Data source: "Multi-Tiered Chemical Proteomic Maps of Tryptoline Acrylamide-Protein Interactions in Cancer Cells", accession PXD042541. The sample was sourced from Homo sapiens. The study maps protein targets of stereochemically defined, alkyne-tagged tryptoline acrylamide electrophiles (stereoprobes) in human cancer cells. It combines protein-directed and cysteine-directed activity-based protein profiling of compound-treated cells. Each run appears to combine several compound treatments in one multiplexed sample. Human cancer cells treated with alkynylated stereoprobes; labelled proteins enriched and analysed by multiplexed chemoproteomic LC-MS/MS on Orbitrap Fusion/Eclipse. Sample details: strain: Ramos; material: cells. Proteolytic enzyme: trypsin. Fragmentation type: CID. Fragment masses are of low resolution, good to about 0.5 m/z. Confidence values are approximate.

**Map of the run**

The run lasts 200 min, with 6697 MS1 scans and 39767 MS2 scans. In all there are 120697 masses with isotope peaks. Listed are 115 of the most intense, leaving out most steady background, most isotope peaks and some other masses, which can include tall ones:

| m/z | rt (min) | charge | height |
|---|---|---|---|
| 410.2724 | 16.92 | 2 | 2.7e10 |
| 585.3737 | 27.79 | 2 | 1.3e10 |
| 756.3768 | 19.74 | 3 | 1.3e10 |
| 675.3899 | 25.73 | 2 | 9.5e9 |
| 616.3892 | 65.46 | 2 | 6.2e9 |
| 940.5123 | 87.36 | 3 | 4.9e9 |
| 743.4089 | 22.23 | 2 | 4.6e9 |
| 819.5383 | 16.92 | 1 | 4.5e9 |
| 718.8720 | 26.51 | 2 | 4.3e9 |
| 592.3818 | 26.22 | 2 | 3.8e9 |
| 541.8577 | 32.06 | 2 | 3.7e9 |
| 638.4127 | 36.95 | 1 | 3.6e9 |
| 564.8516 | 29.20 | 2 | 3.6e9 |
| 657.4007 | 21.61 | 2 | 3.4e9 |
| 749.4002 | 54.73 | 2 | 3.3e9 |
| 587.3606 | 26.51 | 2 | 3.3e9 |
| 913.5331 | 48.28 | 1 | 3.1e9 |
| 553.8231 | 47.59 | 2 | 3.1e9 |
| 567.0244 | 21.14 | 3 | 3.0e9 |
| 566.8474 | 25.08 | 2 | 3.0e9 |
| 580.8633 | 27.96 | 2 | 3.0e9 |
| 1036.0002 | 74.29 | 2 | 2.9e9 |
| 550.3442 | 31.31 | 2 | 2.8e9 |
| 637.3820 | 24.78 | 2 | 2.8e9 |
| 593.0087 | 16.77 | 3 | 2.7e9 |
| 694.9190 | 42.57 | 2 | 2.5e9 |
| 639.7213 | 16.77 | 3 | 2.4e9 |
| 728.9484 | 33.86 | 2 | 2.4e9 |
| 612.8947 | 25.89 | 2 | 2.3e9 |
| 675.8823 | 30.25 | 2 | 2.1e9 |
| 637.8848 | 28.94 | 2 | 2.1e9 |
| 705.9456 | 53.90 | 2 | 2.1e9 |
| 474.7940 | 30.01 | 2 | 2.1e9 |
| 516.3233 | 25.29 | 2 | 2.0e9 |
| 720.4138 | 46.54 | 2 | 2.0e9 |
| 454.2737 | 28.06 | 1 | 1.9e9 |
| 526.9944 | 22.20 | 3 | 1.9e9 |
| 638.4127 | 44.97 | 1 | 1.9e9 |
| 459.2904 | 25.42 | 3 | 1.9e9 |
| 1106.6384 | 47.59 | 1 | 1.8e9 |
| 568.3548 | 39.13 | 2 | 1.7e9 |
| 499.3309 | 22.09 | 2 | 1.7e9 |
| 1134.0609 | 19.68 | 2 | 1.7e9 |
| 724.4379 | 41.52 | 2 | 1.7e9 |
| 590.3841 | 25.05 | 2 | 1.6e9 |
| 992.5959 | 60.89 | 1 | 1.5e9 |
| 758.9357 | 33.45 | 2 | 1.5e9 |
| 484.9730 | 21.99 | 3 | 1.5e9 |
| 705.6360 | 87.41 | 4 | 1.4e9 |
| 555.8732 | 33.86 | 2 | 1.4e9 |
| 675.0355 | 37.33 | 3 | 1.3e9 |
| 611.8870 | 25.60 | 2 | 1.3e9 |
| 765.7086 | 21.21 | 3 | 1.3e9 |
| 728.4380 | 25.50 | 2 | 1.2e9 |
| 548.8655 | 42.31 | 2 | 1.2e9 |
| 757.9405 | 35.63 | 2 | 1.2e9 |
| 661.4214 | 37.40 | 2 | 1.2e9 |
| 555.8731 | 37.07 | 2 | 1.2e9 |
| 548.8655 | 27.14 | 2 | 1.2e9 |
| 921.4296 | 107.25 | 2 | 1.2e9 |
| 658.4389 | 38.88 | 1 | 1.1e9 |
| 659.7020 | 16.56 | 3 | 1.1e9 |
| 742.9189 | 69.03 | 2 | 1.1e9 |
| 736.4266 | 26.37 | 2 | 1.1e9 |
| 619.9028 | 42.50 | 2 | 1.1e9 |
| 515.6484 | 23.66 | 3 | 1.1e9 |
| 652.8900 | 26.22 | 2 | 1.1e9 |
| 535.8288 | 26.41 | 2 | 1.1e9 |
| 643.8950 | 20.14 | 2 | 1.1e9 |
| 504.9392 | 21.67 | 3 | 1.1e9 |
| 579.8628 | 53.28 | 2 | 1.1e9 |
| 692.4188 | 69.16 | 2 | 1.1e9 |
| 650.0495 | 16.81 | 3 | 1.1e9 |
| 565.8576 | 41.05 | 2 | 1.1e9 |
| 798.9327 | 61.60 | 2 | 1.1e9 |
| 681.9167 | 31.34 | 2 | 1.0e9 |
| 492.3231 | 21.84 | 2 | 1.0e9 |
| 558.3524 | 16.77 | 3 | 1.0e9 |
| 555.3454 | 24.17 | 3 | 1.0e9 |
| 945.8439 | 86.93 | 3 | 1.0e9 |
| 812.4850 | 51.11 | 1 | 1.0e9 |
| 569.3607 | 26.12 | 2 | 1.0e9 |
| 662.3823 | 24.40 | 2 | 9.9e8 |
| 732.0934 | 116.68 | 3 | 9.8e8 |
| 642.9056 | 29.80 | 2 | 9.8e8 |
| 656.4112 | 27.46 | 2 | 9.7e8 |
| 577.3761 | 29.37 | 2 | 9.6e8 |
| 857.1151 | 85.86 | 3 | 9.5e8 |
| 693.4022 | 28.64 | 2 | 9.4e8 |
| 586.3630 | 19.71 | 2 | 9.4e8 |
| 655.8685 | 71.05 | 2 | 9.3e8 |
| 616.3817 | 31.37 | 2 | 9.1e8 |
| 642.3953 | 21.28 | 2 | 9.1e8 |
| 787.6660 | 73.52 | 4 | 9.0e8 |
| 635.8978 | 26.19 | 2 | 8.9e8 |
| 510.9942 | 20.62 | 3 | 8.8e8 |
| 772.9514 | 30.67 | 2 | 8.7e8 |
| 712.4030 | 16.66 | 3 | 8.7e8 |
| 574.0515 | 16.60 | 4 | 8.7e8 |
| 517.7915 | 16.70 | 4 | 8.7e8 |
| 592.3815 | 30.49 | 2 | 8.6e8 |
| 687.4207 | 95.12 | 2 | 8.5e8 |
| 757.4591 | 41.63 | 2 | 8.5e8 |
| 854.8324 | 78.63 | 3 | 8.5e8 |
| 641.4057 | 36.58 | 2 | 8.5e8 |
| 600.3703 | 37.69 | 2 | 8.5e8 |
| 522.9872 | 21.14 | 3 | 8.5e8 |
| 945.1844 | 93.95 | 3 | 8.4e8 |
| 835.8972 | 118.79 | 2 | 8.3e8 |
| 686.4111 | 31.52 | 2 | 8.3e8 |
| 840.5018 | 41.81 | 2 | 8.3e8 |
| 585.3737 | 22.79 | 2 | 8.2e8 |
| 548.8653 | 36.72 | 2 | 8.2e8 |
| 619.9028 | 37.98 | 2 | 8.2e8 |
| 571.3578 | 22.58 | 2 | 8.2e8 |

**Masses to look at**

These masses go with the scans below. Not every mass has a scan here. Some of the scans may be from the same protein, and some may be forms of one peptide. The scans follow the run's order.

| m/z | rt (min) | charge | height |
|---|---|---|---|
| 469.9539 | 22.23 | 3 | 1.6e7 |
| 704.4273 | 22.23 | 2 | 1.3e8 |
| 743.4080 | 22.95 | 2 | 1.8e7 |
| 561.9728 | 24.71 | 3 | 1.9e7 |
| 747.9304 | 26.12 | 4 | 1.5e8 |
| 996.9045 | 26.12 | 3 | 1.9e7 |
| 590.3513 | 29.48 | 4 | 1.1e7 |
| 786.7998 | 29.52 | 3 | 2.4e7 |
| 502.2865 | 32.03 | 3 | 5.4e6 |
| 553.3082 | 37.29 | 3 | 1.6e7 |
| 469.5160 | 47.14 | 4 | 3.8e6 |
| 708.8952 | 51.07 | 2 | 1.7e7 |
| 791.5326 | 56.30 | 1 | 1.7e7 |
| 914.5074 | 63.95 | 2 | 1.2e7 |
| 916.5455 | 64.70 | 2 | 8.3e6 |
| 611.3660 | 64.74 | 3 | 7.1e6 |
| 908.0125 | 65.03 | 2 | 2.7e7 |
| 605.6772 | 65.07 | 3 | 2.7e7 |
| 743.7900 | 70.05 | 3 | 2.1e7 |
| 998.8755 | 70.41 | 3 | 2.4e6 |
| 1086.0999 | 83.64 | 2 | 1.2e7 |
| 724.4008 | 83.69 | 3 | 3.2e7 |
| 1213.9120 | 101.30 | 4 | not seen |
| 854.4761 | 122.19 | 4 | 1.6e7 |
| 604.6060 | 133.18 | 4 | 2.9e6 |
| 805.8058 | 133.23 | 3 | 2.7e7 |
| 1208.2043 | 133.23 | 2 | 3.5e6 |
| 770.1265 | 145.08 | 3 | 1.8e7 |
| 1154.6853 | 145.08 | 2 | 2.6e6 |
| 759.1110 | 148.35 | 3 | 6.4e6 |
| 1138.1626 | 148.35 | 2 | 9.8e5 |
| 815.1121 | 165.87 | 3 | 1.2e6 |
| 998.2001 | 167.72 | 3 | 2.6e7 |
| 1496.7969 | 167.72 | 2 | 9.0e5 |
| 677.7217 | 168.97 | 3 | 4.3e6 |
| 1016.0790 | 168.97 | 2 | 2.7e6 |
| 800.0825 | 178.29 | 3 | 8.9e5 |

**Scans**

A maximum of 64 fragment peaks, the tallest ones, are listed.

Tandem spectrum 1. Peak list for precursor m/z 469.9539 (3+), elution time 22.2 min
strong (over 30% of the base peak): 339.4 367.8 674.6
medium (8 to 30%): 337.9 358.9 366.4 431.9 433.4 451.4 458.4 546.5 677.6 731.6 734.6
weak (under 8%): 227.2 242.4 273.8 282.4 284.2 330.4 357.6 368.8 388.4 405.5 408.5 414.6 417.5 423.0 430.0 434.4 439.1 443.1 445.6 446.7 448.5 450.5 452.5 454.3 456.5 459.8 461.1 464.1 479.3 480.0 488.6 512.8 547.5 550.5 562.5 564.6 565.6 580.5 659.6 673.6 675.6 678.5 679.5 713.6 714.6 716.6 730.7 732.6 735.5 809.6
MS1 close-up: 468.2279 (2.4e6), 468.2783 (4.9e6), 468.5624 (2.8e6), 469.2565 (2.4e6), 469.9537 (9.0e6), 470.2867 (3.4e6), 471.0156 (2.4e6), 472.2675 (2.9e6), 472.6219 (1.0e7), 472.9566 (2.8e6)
ID: (+304.21)-QLQGPEK(+304.21)
Confidence: secure, 99%
Lower-ranked matches: n/a
From: Perilipin-3 (PLIN3, O60664)
Matched peaks: [(337.9, "b3++"), (339.4, "y3++"), (358.9, "y4-H2O++"), (366.4, "b4++"), (367.8, "y4++"), (405.5, "a1"), (431.9, "y5++"), (433.4, "b1"), (434.4, "b1 isotope"), (451.4, "y1"), (452.5, "y1 isotope"), (488.6, "y6++"), (546.5, "b2"), (547.5, "b2 isotope"), (580.5, "y2"), (674.6, "b3"), (675.6, "b3 isotope"), (677.6, "y3"), (678.5, "y3 isotope"), (713.6, "b4-H2O"), (731.6, "b4"), (732.6, "b4 isotope"), (734.6, "y4"), (735.5, "y4 isotope")]

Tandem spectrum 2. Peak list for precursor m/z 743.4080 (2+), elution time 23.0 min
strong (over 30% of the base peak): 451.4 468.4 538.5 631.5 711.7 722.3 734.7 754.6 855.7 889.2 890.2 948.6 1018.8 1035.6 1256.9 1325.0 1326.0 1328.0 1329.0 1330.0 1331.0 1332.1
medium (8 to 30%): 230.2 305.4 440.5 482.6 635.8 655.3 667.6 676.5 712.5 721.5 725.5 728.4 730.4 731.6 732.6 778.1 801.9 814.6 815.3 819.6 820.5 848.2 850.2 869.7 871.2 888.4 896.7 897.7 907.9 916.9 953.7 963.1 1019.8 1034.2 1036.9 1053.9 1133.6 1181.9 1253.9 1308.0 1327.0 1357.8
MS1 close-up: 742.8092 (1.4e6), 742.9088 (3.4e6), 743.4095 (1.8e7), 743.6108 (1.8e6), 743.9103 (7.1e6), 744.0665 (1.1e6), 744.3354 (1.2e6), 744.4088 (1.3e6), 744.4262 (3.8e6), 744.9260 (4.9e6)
ID: (+304.21)-YYTSESK(+304.21)
Confidence: secure, 99%
Lower-ranked matches: n/a
From: Cytochrome b5 type B (CYB5B, O43169)
Matched peaks: [(440.5, "a1"), (451.4, "y1"), (468.4, "b1"), (538.5, "y2"), (631.5, "b2"), (667.6, "y3"), (732.6, "b3"), (734.7, "precursor-H2O++"), (754.6, "y4"), (819.6, "b4"), (855.7, "y5"), (948.6, "b5"), (1018.8, "y6"), (1019.8, "y6 isotope"), (1035.6, "b6")]

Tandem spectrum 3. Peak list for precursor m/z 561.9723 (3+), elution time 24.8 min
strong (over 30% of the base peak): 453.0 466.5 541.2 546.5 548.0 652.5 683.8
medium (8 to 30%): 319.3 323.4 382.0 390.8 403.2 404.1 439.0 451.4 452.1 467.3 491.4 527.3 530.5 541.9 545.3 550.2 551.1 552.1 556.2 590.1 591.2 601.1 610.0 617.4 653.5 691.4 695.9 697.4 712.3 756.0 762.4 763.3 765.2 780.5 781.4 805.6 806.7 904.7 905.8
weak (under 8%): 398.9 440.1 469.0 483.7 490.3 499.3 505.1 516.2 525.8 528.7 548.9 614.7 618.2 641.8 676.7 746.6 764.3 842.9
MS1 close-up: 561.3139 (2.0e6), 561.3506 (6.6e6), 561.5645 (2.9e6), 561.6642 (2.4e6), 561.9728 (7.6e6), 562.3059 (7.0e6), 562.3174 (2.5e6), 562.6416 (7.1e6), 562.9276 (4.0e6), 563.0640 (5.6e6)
ID: (+304.21)-SVVTGGVQSVM(+15.99)GSR
Confidence: secure, 99%
Lower-ranked matches: n/a
From: Perilipin-3 (PLIN3, O60664)
Matched peaks: [(319.3, "y3"), (390.8, "y7++"), (453.0, "b7++"), (466.5, "y4"), (469.0, "y9++"), (491.4, "b2"), (548.0, "y11++"), (556.2, "precursor-H2O+++"), (610.0, "b10++"), (652.5, "y6"), (653.5, "y6 isotope"), (683.8, "b11++"), (691.4, "b4"), (712.3, "b12++"), (746.6, "b13-H2O++"), (780.5, "y7"), (781.4, "y7 isotope"), (805.6, "b6"), (806.7, "b6 isotope"), (904.7, "b7"), (905.8, "b7 isotope")]

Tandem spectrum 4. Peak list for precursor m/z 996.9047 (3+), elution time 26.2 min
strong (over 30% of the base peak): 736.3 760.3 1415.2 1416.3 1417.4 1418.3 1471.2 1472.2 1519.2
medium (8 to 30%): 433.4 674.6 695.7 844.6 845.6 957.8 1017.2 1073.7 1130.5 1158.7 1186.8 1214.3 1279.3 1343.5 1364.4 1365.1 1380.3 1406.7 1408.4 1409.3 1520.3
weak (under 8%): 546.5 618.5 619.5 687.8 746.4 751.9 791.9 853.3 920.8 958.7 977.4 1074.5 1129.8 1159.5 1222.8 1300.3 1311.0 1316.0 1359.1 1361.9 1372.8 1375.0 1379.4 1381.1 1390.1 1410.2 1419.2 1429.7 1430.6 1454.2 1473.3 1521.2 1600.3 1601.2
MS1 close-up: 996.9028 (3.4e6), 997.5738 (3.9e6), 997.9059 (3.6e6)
Compared with scan 1, this peptide measures about 1580.85 Da heavier. Shared peaks include scan 1's b1, b2 and b3. Shifted by that mass, divided by the ion's charge: scan 1's y3++ to 1129.8 (y14++ here).
ID: (+304.21)-QLQGPEK(+304.21)EPPK(+304.21)PEQVESR
Confidence: secure, 99%
Lower-ranked matches: n/a
From: Perilipin-3 (PLIN3, O60664)
Matched peaks: [(433.4, "b1"), (546.5, "b2"), (618.5, "y5"), (674.6, "b3"), (687.8, "y9++"), (695.7, "b7++"), (736.3, "y10++"), (760.3, "b8++"), (844.6, "y7"), (845.6, "y7 isotope"), (853.3, "y17+++"), (957.8, "b6"), (958.7, "b6 isotope"), (1129.8, "y14++"), (1300.3, "b15++"), (1364.4, "b16++"), (1390.1, "b7"), (1471.2, "y10"), (1472.2, "y10 isotope"), (1519.2, "b8"), (1520.3, "b8 isotope"), (1600.3, "y11"), (1601.2, "y11 isotope")]

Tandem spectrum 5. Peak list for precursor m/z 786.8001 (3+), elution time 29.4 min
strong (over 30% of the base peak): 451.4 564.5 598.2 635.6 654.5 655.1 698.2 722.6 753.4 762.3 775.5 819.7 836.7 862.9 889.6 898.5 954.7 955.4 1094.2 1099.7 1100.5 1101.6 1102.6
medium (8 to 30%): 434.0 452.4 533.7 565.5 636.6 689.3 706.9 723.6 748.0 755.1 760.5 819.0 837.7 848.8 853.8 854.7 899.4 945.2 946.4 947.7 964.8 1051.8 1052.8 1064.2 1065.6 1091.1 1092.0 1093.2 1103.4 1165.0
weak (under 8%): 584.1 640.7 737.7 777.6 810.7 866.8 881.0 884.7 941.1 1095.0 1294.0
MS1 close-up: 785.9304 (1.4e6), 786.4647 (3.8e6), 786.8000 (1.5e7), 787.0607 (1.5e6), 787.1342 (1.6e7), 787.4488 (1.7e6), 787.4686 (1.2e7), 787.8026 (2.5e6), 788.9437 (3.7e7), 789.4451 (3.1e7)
ID: (+304.21)-K(+304.21)EAQELSQNSAIK(+304.21)
Confidence: secure, 99%
Lower-ranked matches: n/a
From: Nucleolar RNA helicase 2 (DDX21, Q9NR30)
Matched peaks: [(434.0, "b2++"), (451.4, "y1"), (452.4, "y1 isotope"), (533.7, "b4++"), (564.5, "y2"), (565.5, "y2 isotope"), (598.2, "b5++"), (635.6, "y3"), (636.6, "y3 isotope"), (654.5, "b6++"), (689.3, "b7-H2O++"), (698.2, "b7++"), (722.6, "y4"), (723.6, "y4 isotope"), (737.7, "b1"), (762.3, "b8++"), (819.0, "b9++"), (836.7, "y5"), (837.7, "y5 isotope"), (848.8, "b2-H2O"), (853.8, "b10-H2O++"), (862.9, "b10++"), (866.8, "b2"), (954.7, "b12++"), (964.8, "y6"), (1051.8, "y7"), (1052.8, "y7 isotope"), (1294.0, "y9")]

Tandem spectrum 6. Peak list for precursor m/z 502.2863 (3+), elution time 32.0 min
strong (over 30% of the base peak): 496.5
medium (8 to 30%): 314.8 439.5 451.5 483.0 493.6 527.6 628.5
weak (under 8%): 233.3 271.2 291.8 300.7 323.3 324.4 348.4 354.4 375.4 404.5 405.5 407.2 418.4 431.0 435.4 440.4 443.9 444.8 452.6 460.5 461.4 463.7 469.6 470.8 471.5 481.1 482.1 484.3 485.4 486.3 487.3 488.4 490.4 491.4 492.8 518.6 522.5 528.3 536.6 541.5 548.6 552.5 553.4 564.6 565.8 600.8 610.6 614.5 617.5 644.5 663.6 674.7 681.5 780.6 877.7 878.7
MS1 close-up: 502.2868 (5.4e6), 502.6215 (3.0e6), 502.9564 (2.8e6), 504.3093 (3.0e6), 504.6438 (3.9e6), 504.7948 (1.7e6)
ID: (+304.21)-VHSPYEISIR
Confidence: secure, 98%
Lower-ranked matches: n/a
From: Synaptosomal-associated protein 47 (SNAP47, Q5SQN1)
Matched peaks: [(314.8, "b3++"), (404.5, "b1"), (405.5, "b1 isotope"), (439.5, "y7++"), (444.8, "b5++"), (483.0, "y8++"), (488.4, "y4"), (496.5, "precursor-H2O+++"), (541.5, "b2"), (617.5, "y5"), (628.5, "b3"), (780.6, "y6"), (877.7, "y7"), (878.7, "y7 isotope")]

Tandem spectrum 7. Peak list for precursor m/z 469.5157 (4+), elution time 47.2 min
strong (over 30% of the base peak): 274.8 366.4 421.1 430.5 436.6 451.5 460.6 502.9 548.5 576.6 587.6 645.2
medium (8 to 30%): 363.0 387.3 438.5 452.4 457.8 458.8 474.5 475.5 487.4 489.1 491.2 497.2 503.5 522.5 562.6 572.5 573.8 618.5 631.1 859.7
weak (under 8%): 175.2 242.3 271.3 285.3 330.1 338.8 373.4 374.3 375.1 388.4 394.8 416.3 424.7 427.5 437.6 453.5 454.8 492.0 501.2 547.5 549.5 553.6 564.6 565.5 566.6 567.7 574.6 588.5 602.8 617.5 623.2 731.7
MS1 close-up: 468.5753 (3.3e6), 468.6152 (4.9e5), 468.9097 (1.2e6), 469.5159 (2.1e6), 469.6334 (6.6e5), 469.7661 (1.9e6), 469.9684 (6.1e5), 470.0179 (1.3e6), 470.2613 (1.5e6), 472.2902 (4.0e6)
ID: (+304.21)-GLREDEFHISVIR
Confidence: secure, 98%
Lower-ranked matches: n/a
From: Choline kinase alpha (CHKA, P35790)
Matched peaks: [(175.2, "y1"), (271.3, "y2-NH3"), (363.0, "y6++"), (387.3, "y3"), (388.4, "y3 isotope"), (430.5, "b8+++"), (436.6, "y7++"), (438.5, "b5++"), (474.5, "y4"), (497.2, "b10+++"), (501.2, "y8++"), (502.9, "b6++"), (576.6, "b7++"), (587.6, "y5"), (588.5, "y5 isotope"), (645.2, "b8++")]

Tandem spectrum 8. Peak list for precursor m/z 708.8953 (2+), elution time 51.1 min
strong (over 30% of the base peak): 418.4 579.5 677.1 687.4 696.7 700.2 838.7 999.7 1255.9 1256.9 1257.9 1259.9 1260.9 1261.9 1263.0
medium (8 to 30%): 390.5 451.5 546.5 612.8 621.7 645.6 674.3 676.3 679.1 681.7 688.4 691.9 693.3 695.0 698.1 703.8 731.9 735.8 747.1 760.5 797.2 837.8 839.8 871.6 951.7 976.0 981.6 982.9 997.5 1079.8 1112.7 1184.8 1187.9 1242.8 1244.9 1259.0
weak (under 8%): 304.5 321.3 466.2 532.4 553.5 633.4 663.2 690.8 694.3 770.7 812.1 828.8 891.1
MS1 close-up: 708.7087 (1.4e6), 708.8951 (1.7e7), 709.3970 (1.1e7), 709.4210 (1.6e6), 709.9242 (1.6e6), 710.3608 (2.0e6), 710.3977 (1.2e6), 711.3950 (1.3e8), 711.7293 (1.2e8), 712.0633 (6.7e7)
ID: (+304.21)-LQYELQYR
Confidence: secure, 98%
Lower-ranked matches: n/a
From: Interleukin-21 receptor (IL21R, Q9HBE5)
Matched peaks: [(321.3, "y2-NH3"), (390.5, "a1"), (418.4, "b1"), (546.5, "b2"), (579.5, "y4"), (700.2, "precursor-H2O++"), (838.7, "b4"), (839.8, "b4 isotope"), (871.6, "y6"), (951.7, "b5"), (981.6, "y7-H2O"), (999.7, "y7"), (1079.8, "b6"), (1242.8, "b7")]

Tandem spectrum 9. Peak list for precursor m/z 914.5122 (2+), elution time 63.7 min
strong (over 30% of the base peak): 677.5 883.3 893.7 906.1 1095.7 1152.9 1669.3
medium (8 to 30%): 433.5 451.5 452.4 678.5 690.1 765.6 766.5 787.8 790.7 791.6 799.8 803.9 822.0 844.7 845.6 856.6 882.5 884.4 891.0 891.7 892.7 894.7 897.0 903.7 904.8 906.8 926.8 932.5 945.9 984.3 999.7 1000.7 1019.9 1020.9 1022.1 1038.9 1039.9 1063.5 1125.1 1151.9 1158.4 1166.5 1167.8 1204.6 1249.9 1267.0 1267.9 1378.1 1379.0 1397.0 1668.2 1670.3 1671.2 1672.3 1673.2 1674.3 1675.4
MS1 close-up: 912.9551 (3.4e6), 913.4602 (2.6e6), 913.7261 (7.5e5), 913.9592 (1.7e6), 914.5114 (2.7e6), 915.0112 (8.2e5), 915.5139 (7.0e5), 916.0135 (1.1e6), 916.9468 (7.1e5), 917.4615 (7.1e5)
ID: (+304.21)-SGIDIIC(+57.02)NAEK(+304.21)
Confidence: secure, 99%
Lower-ranked matches: n/a
From: Zinc finger protein 654 (ZNF654, Q8IZM8)
Matched peaks: [(433.5, "y1-H2O"), (451.5, "y1"), (452.4, "y1 isotope"), (677.5, "b4"), (678.5, "b4 isotope"), (765.6, "y4"), (766.5, "y4 isotope"), (790.7, "b5"), (903.7, "b6"), (1038.9, "y6"), (1151.9, "y7"), (1267.0, "y8")]

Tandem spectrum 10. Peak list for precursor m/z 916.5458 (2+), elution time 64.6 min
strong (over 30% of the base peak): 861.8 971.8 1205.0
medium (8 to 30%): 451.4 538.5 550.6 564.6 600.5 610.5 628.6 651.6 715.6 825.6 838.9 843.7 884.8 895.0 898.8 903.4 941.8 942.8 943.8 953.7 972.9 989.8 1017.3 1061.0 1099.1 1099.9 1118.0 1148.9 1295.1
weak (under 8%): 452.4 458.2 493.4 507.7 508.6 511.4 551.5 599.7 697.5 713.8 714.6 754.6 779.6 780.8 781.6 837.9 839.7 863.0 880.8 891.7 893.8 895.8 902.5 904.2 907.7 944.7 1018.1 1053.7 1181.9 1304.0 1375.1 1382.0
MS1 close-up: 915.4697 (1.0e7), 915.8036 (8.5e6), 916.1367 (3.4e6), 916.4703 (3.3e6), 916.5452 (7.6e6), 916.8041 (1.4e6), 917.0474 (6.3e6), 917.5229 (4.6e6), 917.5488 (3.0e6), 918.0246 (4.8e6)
ID: TLTAAAVSGAQPILSK(+304.21)
Confidence: secure, 99%
Lower-ranked matches: n/a
From: Perilipin-3 (PLIN3, O60664)
Matched peaks: [(451.4, "y1"), (452.4, "y1 isotope"), (538.5, "y2"), (550.6, "y8-H2O++"), (600.5, "a7"), (628.6, "b7"), (651.6, "y3"), (715.6, "b8"), (754.6, "b9-H2O"), (825.6, "b10-H2O"), (843.7, "b10"), (861.8, "y5"), (953.7, "b11-H2O"), (971.8, "b11"), (989.8, "y6"), (1061.0, "y7"), (1118.0, "y8"), (1181.9, "b13"), (1205.0, "y9"), (1295.1, "b14"), (1304.0, "y10"), (1375.1, "y11"), (1382.0, "b15")]

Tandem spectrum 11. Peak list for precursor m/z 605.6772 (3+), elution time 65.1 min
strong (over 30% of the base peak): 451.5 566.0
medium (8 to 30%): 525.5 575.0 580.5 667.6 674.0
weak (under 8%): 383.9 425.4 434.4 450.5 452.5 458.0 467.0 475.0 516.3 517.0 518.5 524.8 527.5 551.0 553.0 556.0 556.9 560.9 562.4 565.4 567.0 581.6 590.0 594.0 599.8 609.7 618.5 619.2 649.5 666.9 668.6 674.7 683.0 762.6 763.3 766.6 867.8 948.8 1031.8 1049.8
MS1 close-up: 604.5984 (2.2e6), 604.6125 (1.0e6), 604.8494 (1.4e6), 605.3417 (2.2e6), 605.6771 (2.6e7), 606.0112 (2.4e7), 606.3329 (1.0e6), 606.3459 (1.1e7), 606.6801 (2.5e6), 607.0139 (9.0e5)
ID: (+304.21)-ETNIWTVSEK(+304.21)
Confidence: secure, 99%
Lower-ranked matches: n/a
From: Helicase POLQ-like (HELQ, Q8TDG4)
Matched peaks: [(451.5, "y1"), (452.5, "y1 isotope"), (475.0, "b5++"), (525.5, "b6++"), (566.0, "b7-H2O++"), (575.0, "b7++ or y7-H2O++"), (580.5, "y2"), (581.6, "y2 isotope"), (618.5, "b8++"), (649.5, "b3"), (667.6, "y3"), (668.6, "y3 isotope"), (674.0, "b9-H2O++"), (762.6, "b4"), (766.6, "y4"), (948.8, "b5"), (1049.8, "b6")]

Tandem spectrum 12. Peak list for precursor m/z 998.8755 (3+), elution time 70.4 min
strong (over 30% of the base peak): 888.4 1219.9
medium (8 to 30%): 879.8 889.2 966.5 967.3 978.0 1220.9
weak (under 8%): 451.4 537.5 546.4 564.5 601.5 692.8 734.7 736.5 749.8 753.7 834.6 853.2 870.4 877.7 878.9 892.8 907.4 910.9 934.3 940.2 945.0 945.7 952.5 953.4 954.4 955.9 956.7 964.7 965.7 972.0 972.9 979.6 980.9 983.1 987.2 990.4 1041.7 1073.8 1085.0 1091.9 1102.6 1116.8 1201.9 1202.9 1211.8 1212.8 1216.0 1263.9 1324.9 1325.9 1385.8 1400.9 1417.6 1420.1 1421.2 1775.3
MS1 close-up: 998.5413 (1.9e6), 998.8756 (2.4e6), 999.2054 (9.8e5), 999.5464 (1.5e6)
ID: (+304.21)-AVTEDGLTQPPNGNQTSSGTGILK(+304.21) isolated at M+1
Confidence: favoured, 80%
Lower-ranked matches: (+304.21)-AVTEDGLTQPPN(+0.98)GNQTSSGTGILK(+304.21) (outside chance, 5%)
From: SUMO-interacting motif-containing protein 1 (SIMC1, Q8NDZ2)
Matched peaks (top candidate): [(451.4, "y1"), (564.5, "y2"), (734.7, "y4"), (888.4, "y15++"), (892.8, "y6"), (952.5, "y16++"), (979.6, "y7"), (1091.9, "b8"), (1216.0, "b22++"), (1219.9, "b9"), (1220.9, "b9 isotope")]

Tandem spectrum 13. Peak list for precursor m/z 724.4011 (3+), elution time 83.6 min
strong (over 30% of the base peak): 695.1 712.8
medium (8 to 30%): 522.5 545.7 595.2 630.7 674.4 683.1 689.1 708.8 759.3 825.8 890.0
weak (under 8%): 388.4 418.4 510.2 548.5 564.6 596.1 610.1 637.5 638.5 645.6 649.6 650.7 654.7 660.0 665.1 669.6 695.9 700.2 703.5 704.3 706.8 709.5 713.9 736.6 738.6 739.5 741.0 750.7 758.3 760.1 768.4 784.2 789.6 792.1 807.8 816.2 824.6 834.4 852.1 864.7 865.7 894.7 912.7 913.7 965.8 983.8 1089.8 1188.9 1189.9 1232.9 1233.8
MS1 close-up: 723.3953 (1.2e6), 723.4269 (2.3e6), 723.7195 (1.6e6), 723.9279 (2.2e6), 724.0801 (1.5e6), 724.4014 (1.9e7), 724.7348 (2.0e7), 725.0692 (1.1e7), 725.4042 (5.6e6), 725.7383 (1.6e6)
ID: (+304.21)-LPSDFPGAVASSTDK(+304.21)A
Confidence: probable, 90%
Lower-ranked matches: n/a
From: Helicase POLQ-like (HELQ, Q8TDG4)
Matched peaks: [(418.4, "b1"), (522.5, "y2"), (545.7, "b8++"), (595.2, "b9++"), (630.7, "b10++"), (637.5, "y3"), (638.5, "y3 isotope"), (665.1, "b11-H2O++"), (708.8, "b12-H2O++"), (738.6, "y4"), (739.5, "y4 isotope"), (759.3, "b13-H2O++"), (825.8, "b14++"), (864.7, "b5"), (865.7, "b5 isotope"), (912.7, "y6"), (913.7, "y6 isotope"), (983.8, "y7")]

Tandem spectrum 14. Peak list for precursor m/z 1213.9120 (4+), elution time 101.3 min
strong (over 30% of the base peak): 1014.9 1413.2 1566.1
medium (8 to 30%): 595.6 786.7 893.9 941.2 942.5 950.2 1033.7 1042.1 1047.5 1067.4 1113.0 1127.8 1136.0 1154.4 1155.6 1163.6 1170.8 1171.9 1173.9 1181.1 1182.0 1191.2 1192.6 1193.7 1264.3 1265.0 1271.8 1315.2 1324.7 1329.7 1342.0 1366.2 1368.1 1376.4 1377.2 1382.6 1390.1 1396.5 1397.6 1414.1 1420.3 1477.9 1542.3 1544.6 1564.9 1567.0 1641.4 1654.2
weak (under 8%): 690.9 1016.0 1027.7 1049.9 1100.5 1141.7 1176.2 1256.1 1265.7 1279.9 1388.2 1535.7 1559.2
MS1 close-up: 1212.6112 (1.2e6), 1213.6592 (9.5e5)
ID: (+304.21)-AEGEN(+0.98)RPIATLDLTLEPVTPSQK(+304.21)EPTSLQTC(+57.02)ASLSGK(+304.21)
Confidence: uncertain, 45%
Lower-ranked matches: (+304.21)-AEGENRPIATLDLTLEPVTPSQK(+304.21)EPTSLQTC(+57.02)ASLSGK(+304.21) isolated at M+1 (outside chance, 15%); (+304.21)-AEGENRPIATLDLTLEPVTPSQ(+0.98)K(+304.21)EPTSLQTC(+57.02)ASLSGK(+304.21) (outside chance, 10%)
From: SUMO-interacting motif-containing protein 1 (SIMC1, Q8NDZ2), if the peptide is right
Matched peaks (top candidate): [(595.6, "y3"), (942.5, "y21+++"), (1014.9, "b16++"), (1067.4, "b24+++"), (1113.0, "b18++"), (1163.6, "b19++"), (1264.3, "y18++"), (1265.7, "y30+++"), (1315.2, "y19++"), (1388.2, "y33+++"), (1413.2, "y21++"), (1420.3, "b34+++"), (1535.7, "b23++")]

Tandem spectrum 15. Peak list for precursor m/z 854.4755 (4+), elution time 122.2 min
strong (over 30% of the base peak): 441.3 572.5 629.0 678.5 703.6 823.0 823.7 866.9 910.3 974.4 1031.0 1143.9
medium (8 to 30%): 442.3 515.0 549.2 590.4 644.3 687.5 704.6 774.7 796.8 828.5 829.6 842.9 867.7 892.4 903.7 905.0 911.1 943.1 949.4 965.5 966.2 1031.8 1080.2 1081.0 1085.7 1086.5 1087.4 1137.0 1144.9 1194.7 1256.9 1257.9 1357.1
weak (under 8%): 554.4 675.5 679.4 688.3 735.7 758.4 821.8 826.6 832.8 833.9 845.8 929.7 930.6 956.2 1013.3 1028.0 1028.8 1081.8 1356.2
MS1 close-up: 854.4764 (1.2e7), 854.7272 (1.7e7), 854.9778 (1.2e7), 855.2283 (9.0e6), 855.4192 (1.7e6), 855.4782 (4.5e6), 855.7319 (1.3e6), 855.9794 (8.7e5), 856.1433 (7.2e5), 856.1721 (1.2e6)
ID: (+304.21)-GLDIPEVDLVIQSSPPK(+304.21)DVESYIHR
Confidence: secure, 99%
Lower-ranked matches: n/a
From: Nucleolar RNA helicase 2 (DDX21, Q9NR30)
Matched peaks: [(590.4, "b3"), (629.0, "b9++"), (675.5, "y5"), (703.6, "b4"), (704.6, "b4 isotope"), (758.4, "y17+++"), (774.7, "y10++"), (796.8, "y18+++"), (833.9, "b13-H2O++"), (842.9, "b13++"), (866.9, "y12++"), (903.7, "y7"), (910.3, "y13++"), (929.7, "b6"), (974.4, "y14++"), (1028.8, "b7"), (1031.0, "y15++"), (1080.2, "y16++"), (1137.0, "y17++"), (1143.9, "b8"), (1144.9, "b8 isotope"), (1256.9, "b9 or b18++"), (1356.2, "b10"), (1357.1, "y21++")]

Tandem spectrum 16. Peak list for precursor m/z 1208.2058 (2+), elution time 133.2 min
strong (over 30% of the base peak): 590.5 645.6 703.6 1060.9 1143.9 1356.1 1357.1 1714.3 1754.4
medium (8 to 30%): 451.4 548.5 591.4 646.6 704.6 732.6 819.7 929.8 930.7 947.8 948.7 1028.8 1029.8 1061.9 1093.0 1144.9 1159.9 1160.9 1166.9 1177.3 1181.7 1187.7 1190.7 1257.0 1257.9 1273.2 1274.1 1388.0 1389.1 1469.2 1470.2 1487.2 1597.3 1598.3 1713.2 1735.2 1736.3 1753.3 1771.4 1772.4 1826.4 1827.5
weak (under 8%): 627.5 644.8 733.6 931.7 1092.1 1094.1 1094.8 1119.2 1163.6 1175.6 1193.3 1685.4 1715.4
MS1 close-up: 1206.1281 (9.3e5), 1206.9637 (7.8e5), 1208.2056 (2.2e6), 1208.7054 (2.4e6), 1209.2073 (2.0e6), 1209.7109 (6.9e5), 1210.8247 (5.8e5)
Against scan 15, the neutral mass is about 999.48 Da lighter. The peaks in common include that scan's b3, b4, b6, b7, b8 and b10.
ID: (+304.21)-GLDIPEVDLVIQSSPPK(+304.21)
Confidence: secure, 99%
Lower-ranked matches: n/a
From: Nucleolar RNA helicase 2 (DDX21, Q9NR30)
Matched peaks: [(451.4, "y1"), (548.5, "y2"), (590.5, "b3"), (591.4, "b3 isotope"), (627.5, "y3-H2O"), (645.6, "y3"), (646.6, "y3 isotope"), (703.6, "b4"), (704.6, "b4 isotope"), (732.6, "y4"), (733.6, "y4 isotope"), (819.7, "y5"), (929.8, "b6"), (930.7, "y6-NH3"), (931.7, "y6-NH3 isotope"), (947.8, "y6"), (948.7, "y6 isotope"), (1028.8, "b7"), (1029.8, "b7 isotope"), (1060.9, "y7"), (1061.9, "y7 isotope"), (1143.9, "b8"), (1144.9, "b8 isotope"), (1159.9, "y8"), (1160.9, "y8 isotope"), (1257.0, "b9"), (1257.9, "b9 isotope"), (1356.1, "b10"), (1357.1, "b10 isotope"), (1388.0, "y10"), (1389.1, "y10 isotope"), (1713.2, "y13"), (1826.4, "y14")]

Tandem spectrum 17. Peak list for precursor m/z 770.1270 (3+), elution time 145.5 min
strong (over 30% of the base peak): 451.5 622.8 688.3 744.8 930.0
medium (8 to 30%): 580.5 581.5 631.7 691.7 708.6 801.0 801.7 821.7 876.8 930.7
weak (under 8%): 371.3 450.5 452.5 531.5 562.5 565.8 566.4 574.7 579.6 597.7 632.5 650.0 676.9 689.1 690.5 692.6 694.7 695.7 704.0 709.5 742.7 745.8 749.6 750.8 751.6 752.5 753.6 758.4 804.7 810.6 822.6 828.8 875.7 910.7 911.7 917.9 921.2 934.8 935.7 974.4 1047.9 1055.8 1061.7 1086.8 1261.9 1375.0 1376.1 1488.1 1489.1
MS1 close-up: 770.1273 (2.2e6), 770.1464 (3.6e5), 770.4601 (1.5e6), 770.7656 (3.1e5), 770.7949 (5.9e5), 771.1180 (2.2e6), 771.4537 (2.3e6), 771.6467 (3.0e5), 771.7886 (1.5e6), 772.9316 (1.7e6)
ID: (+304.21)-AGIDTIGESILILQEK(+304.21)
Confidence: secure, 99%
Lower-ranked matches: n/a
From: Helicase POLQ-like (HELQ, Q8TDG4)
Matched peaks: [(451.5, "y1"), (452.5, "y1 isotope"), (531.5, "b8++"), (562.5, "y2-H2O"), (580.5, "y2"), (581.5, "y2 isotope"), (622.8, "b10-H2O++"), (631.7, "b10++"), (688.3, "b11++"), (690.5, "y3-H2O"), (708.6, "y3"), (709.5, "y3 isotope"), (744.8, "b12++"), (801.0, "b13++"), (804.7, "y4-NH3"), (821.7, "y4"), (822.6, "y4 isotope"), (875.7, "b6"), (930.0, "b15++"), (934.8, "y5"), (935.7, "y5 isotope"), (1047.9, "y6"), (1061.7, "b8"), (1261.9, "b10"), (1375.0, "b11"), (1376.1, "b11 isotope"), (1488.1, "b12"), (1489.1, "b12 isotope")]

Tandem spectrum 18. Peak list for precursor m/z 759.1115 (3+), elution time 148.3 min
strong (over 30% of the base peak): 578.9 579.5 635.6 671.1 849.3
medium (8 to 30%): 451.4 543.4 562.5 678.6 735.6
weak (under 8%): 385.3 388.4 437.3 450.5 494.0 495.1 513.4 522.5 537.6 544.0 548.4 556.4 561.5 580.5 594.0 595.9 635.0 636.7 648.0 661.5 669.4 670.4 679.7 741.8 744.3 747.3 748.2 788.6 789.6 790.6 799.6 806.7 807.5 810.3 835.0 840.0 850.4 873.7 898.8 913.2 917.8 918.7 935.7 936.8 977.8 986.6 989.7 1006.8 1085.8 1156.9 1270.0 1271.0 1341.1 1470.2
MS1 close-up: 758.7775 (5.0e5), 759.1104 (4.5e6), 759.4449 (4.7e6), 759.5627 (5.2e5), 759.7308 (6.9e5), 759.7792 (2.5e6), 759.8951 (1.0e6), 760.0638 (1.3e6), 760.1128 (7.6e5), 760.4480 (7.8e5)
ID: (+304.21)-AGDPLDLVALAEQVQK(+304.21)
Confidence: secure, 99%
Lower-ranked matches: n/a
From: Uncharacterized protein C1orf50 (C1orf50, Q9BV19)
Matched peaks: [(451.4, "y1"), (494.0, "b7++"), (543.4, "b8++"), (561.5, "y2-H2O"), (562.5, "y2-NH3"), (578.9, "b9++"), (579.5, "y2"), (580.5, "y2 isotope"), (635.6, "b10++"), (671.1, "b11++"), (678.6, "y3"), (679.7, "y3 isotope"), (735.6, "b12++"), (788.6, "y4-H2O"), (789.6, "y4-H2O isotope"), (799.6, "b13++"), (806.7, "y4"), (807.5, "y4 isotope"), (849.3, "b14++"), (873.7, "b6"), (935.7, "y5"), (936.8, "y5 isotope"), (986.6, "b7"), (1006.8, "y6"), (1085.8, "b8"), (1156.9, "b9"), (1270.0, "b10"), (1271.0, "b10 isotope"), (1341.1, "b11")]

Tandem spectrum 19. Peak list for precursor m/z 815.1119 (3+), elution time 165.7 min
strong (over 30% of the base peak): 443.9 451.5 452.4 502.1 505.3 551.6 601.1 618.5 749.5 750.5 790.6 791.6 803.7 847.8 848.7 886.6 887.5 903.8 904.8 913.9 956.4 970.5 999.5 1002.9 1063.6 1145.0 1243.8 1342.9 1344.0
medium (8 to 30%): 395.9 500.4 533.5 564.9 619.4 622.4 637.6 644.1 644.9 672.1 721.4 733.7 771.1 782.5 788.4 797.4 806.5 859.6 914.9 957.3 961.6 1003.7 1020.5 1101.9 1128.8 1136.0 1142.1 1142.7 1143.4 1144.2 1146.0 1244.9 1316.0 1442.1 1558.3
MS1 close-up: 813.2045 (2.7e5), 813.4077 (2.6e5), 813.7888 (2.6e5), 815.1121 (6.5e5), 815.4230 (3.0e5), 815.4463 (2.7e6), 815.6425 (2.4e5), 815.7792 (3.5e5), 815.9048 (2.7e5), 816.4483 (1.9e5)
ID: (+304.21)-IDSLGLVVVDELHMIGEGSR
Confidence: secure, 99%
Lower-ranked matches: n/a
From: Helicase POLQ-like (HELQ, Q8TDG4)
Matched peaks: [(443.9, "y8++"), (500.4, "y9++"), (505.3, "y5"), (533.5, "b2"), (564.9, "y10++"), (618.5, "y6"), (619.4, "y6 isotope"), (622.4, "y11++"), (672.1, "y12++"), (721.4, "y13++"), (733.7, "b4"), (749.5, "y7"), (750.5, "y7 isotope"), (771.1, "y14++"), (790.6, "b5"), (791.6, "b5 isotope"), (886.6, "y8"), (887.5, "y8 isotope"), (903.8, "b6"), (904.8, "b6 isotope"), (913.9, "b14++"), (956.4, "y18++"), (970.5, "b15++"), (999.5, "y9"), (1002.9, "b7"), (1003.7, "b7 isotope"), (1063.6, "b17++"), (1101.9, "b8"), (1128.8, "y10"), (1243.8, "y11"), (1244.9, "y11 isotope"), (1316.0, "b10"), (1342.9, "y12"), (1344.0, "y12 isotope"), (1442.1, "y13")]

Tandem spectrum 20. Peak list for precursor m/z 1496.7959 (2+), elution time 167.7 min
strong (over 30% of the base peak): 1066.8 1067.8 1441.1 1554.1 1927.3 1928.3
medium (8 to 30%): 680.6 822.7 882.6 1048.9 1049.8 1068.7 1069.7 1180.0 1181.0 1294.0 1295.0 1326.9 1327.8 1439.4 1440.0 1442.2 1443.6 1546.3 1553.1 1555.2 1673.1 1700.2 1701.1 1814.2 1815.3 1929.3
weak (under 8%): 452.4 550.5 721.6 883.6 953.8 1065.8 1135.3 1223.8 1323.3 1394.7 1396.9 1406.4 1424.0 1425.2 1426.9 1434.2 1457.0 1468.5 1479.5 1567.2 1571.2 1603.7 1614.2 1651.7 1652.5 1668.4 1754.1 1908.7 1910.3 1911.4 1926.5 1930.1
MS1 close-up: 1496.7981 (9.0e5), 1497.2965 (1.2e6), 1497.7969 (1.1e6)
ID: (+304.21)-FVESDADEELLFNIPFTGNVK(+304.21)
Confidence: secure, 99%
Lower-ranked matches: n/a
From: PITH domain-containing protein 1 (PITHD1, Q9GZP4)
Matched peaks: [(452.4, "b1"), (550.5, "y2"), (680.6, "b3"), (721.6, "y4"), (822.7, "y5"), (882.6, "b5"), (953.8, "b6"), (1048.9, "y7-H2O"), (1049.8, "y7-NH3"), (1066.8, "y7"), (1067.8, "y7 isotope"), (1180.0, "y8"), (1181.0, "y8 isotope"), (1294.0, "y9"), (1326.9, "b9"), (1327.8, "b9 isotope"), (1424.0, "y10-NH3"), (1440.0, "b10"), (1441.1, "y10"), (1442.2, "y10 isotope"), (1553.1, "b11"), (1554.1, "y11"), (1555.2, "y11 isotope"), (1700.2, "b12"), (1701.1, "b12 isotope"), (1814.2, "b13"), (1910.3, "b14-NH3"), (1911.4, "b14-NH3 isotope"), (1927.3, "b14"), (1928.3, "b14 isotope")]

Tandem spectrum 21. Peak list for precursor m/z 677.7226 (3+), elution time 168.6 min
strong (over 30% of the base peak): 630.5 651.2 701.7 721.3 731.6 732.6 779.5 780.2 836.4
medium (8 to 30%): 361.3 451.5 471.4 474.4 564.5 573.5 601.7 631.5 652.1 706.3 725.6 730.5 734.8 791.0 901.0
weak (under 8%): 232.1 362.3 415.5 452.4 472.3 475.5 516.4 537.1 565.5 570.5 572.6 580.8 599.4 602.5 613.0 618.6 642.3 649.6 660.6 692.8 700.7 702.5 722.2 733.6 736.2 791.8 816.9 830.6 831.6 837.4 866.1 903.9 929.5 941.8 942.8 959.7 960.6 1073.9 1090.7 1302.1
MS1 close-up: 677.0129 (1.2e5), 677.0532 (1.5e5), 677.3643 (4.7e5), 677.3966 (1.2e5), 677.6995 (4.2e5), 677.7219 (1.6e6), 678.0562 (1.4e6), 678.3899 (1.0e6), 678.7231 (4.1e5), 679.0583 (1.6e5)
ID: (+304.21)-AELIPLMEVTGVLEGR
Confidence: secure, 99%
Lower-ranked matches: n/a
From: Helicase POLQ-like (HELQ, Q8TDG4)
Matched peaks: [(232.1, "y2"), (361.3, "y3"), (362.3, "y3 isotope"), (471.4, "y9-H2O++ or b6++"), (474.4, "y4"), (475.5, "y4 isotope"), (573.5, "y5"), (601.7, "b8++"), (618.6, "b3"), (630.5, "y6"), (631.5, "y6 isotope"), (651.2, "b9++ or y12++"), (701.7, "b10++"), (721.3, "b11-H2O++"), (731.6, "b4 or y7"), (779.5, "b12++"), (830.6, "y8"), (831.6, "y8 isotope"), (836.4, "b13++"), (901.0, "b14++"), (941.8, "b6"), (942.8, "b6 isotope"), (959.7, "y9"), (960.6, "y9 isotope"), (1090.7, "y10")]

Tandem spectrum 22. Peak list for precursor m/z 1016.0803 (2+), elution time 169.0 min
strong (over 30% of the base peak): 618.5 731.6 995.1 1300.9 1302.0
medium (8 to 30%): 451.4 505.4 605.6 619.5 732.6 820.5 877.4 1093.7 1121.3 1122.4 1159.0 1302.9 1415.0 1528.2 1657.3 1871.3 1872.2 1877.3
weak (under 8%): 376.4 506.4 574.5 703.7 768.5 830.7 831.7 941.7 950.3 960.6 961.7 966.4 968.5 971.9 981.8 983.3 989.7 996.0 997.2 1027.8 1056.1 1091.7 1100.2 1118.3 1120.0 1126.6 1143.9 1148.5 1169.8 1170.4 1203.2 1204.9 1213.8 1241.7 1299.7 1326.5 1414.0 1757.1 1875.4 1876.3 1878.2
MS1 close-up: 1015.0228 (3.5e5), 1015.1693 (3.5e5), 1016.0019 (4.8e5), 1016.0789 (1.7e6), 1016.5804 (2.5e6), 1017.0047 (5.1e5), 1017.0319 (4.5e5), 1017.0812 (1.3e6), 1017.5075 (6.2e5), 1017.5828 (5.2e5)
ID: (+304.21)-AELIPLMEVTGVLEGR
Confidence: secure, 99%
Lower-ranked matches: n/a
From: Helicase POLQ-like (HELQ, Q8TDG4)
Matched peaks: [(376.4, "b1"), (505.4, "b2"), (506.4, "b2 isotope"), (618.5, "b3"), (619.5, "b3 isotope"), (703.7, "a4"), (731.6, "y7 or b4"), (830.7, "y8"), (1300.9, "y12 or b9"), (1414.0, "y13")]

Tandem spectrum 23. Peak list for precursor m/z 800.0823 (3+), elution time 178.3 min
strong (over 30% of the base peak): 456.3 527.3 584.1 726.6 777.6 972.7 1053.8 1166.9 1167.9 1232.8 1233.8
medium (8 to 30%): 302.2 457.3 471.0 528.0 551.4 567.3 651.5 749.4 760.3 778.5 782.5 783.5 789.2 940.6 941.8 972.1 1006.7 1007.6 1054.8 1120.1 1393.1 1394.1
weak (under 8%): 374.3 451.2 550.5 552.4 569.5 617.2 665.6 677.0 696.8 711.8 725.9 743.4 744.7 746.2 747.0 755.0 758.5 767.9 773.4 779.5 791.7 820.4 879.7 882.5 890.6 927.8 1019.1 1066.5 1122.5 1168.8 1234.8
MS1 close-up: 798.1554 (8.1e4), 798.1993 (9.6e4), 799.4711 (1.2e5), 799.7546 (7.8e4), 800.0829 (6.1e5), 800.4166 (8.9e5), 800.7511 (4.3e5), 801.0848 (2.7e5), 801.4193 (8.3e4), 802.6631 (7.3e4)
ID: (+304.21)-DFPFELIPEPPEGGLPGPW
Confidence: probable, 90%
Lower-ranked matches: n/a
From: N-terminal kinase-like protein (SCYL1, Q96KG9)
Matched peaks: [(302.2, "y2"), (456.3, "y4"), (457.3, "y4 isotope"), (471.0, "b5++"), (551.4, "y5-H2O"), (552.4, "y5-H2O isotope"), (567.3, "b2"), (569.5, "y5"), (584.1, "b7++"), (665.6, "y7-H2O"), (940.6, "b5"), (941.8, "b5 isotope"), (972.1, "b15++"), (1006.7, "y10"), (1007.6, "y10 isotope"), (1053.8, "b6"), (1054.8, "b6 isotope"), (1166.9, "b7"), (1167.9, "b7 isotope"), (1232.8, "y12"), (1233.8, "y12 isotope"), (1393.1, "b9"), (1394.1, "b9 isotope")]

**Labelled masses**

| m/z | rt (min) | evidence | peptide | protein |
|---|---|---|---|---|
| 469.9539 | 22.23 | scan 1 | (+304.21)-QLQGPEK(+304.21) | PLIN3 |
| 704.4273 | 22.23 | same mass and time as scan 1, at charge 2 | (+304.21)-QLQGPEK(+304.21) | PLIN3 |
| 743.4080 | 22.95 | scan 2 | (+304.21)-YYTSESK(+304.21) | CYB5B |
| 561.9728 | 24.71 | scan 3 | (+304.21)-SVVTGGVQSVM(+15.99)GSR | PLIN3 |
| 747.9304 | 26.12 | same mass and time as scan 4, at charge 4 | (+304.21)-QLQGPEK(+304.21)EPPK(+304.21)PEQVESR | PLIN3 |
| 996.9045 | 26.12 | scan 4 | (+304.21)-QLQGPEK(+304.21)EPPK(+304.21)PEQVESR | PLIN3 |
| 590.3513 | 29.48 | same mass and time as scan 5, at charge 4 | (+304.21)-K(+304.21)EAQELSQNSAIK(+304.21) | DDX21 |
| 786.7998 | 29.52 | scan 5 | (+304.21)-K(+304.21)EAQELSQNSAIK(+304.21) | DDX21 |
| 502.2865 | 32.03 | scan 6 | (+304.21)-VHSPYEISIR | SNAP47 |
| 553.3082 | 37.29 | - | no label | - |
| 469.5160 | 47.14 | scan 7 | (+304.21)-GLREDEFHISVIR | CHKA |
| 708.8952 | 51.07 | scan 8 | (+304.21)-LQYELQYR | IL21R |
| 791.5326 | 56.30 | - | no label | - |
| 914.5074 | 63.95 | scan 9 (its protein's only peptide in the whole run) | (+304.21)-SGIDIIC(+57.02)NAEK(+304.21) | ZNF654 (rests on one peptide) |
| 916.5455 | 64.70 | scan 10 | TLTAAAVSGAQPILSK(+304.21) | PLIN3 |
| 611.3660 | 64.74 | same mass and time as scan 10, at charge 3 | TLTAAAVSGAQPILSK(+304.21) | PLIN3 |
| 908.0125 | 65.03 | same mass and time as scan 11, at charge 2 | (+304.21)-ETNIWTVSEK(+304.21) | HELQ |
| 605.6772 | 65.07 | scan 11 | (+304.21)-ETNIWTVSEK(+304.21) | HELQ |
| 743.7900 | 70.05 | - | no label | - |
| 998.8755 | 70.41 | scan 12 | (+304.21)-AVTEDGLTQPPNGNQTSSGTGILK(+304.21) isolated at M+1 (uncertain) | SIMC1 |
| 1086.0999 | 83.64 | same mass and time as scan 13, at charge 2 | (+304.21)-LPSDFPGAVASSTDK(+304.21)A | HELQ |
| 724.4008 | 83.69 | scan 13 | (+304.21)-LPSDFPGAVASSTDK(+304.21)A | HELQ |
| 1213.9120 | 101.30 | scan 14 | (+304.21)-AEGEN(+0.98)RPIATLDLTLEPVTPSQK(+304.21)EPTSLQTC(+57.02)ASLSGK(+304.21) (only a guess) | SIMC1, if the peptide is right |
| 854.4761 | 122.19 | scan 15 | (+304.21)-GLDIPEVDLVIQSSPPK(+304.21)DVESYIHR | DDX21 |
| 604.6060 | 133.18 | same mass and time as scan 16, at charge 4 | (+304.21)-GLDIPEVDLVIQSSPPK(+304.21) | DDX21 |
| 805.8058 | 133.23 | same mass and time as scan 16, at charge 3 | (+304.21)-GLDIPEVDLVIQSSPPK(+304.21) | DDX21 |
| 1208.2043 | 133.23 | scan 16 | (+304.21)-GLDIPEVDLVIQSSPPK(+304.21) | DDX21 |
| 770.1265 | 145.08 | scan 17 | (+304.21)-AGIDTIGESILILQEK(+304.21) | HELQ |
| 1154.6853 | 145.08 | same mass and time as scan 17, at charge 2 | (+304.21)-AGIDTIGESILILQEK(+304.21) | HELQ |
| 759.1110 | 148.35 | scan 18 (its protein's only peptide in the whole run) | (+304.21)-AGDPLDLVALAEQVQK(+304.21) | C1orf50 (rests on one peptide) |
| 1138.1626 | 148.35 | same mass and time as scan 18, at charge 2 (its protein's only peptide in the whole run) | (+304.21)-AGDPLDLVALAEQVQK(+304.21) | C1orf50 (rests on one peptide) |
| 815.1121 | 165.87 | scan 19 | (+304.21)-IDSLGLVVVDELHMIGEGSR | HELQ |
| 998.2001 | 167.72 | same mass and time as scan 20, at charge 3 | (+304.21)-FVESDADEELLFNIPFTGNVK(+304.21) | PITHD1 |
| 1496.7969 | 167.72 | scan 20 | (+304.21)-FVESDADEELLFNIPFTGNVK(+304.21) | PITHD1 |
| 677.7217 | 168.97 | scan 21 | (+304.21)-AELIPLMEVTGVLEGR | HELQ |
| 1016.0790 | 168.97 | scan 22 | (+304.21)-AELIPLMEVTGVLEGR | HELQ |
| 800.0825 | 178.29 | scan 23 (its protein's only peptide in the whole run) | (+304.21)-DFPFELIPEPPEGGLPGPW | SCYL1 (rests on one peptide) |

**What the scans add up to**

- Scans 1, 3, 4 and 10: 4 peptides of Perilipin-3 (PLIN3, O60664). These scans cover residues 69-84, 167-180 and 308-325 of its 434 residues.
- Scans 5, 15 and 16: 3 peptides of Nucleolar RNA helicase 2 (DDX21, Q9NR30). These scans cover residues 449-461 and 500-524 of its 783 residues.
- Scans 11, 13, 17, 19, 21 and 22: 5 peptides of Helicase POLQ-like (HELQ, Q8TDG4). These scans cover residues 454-473, 711-726, 947-956, 1008-1023 and 1086-1101 of its 1101 residues.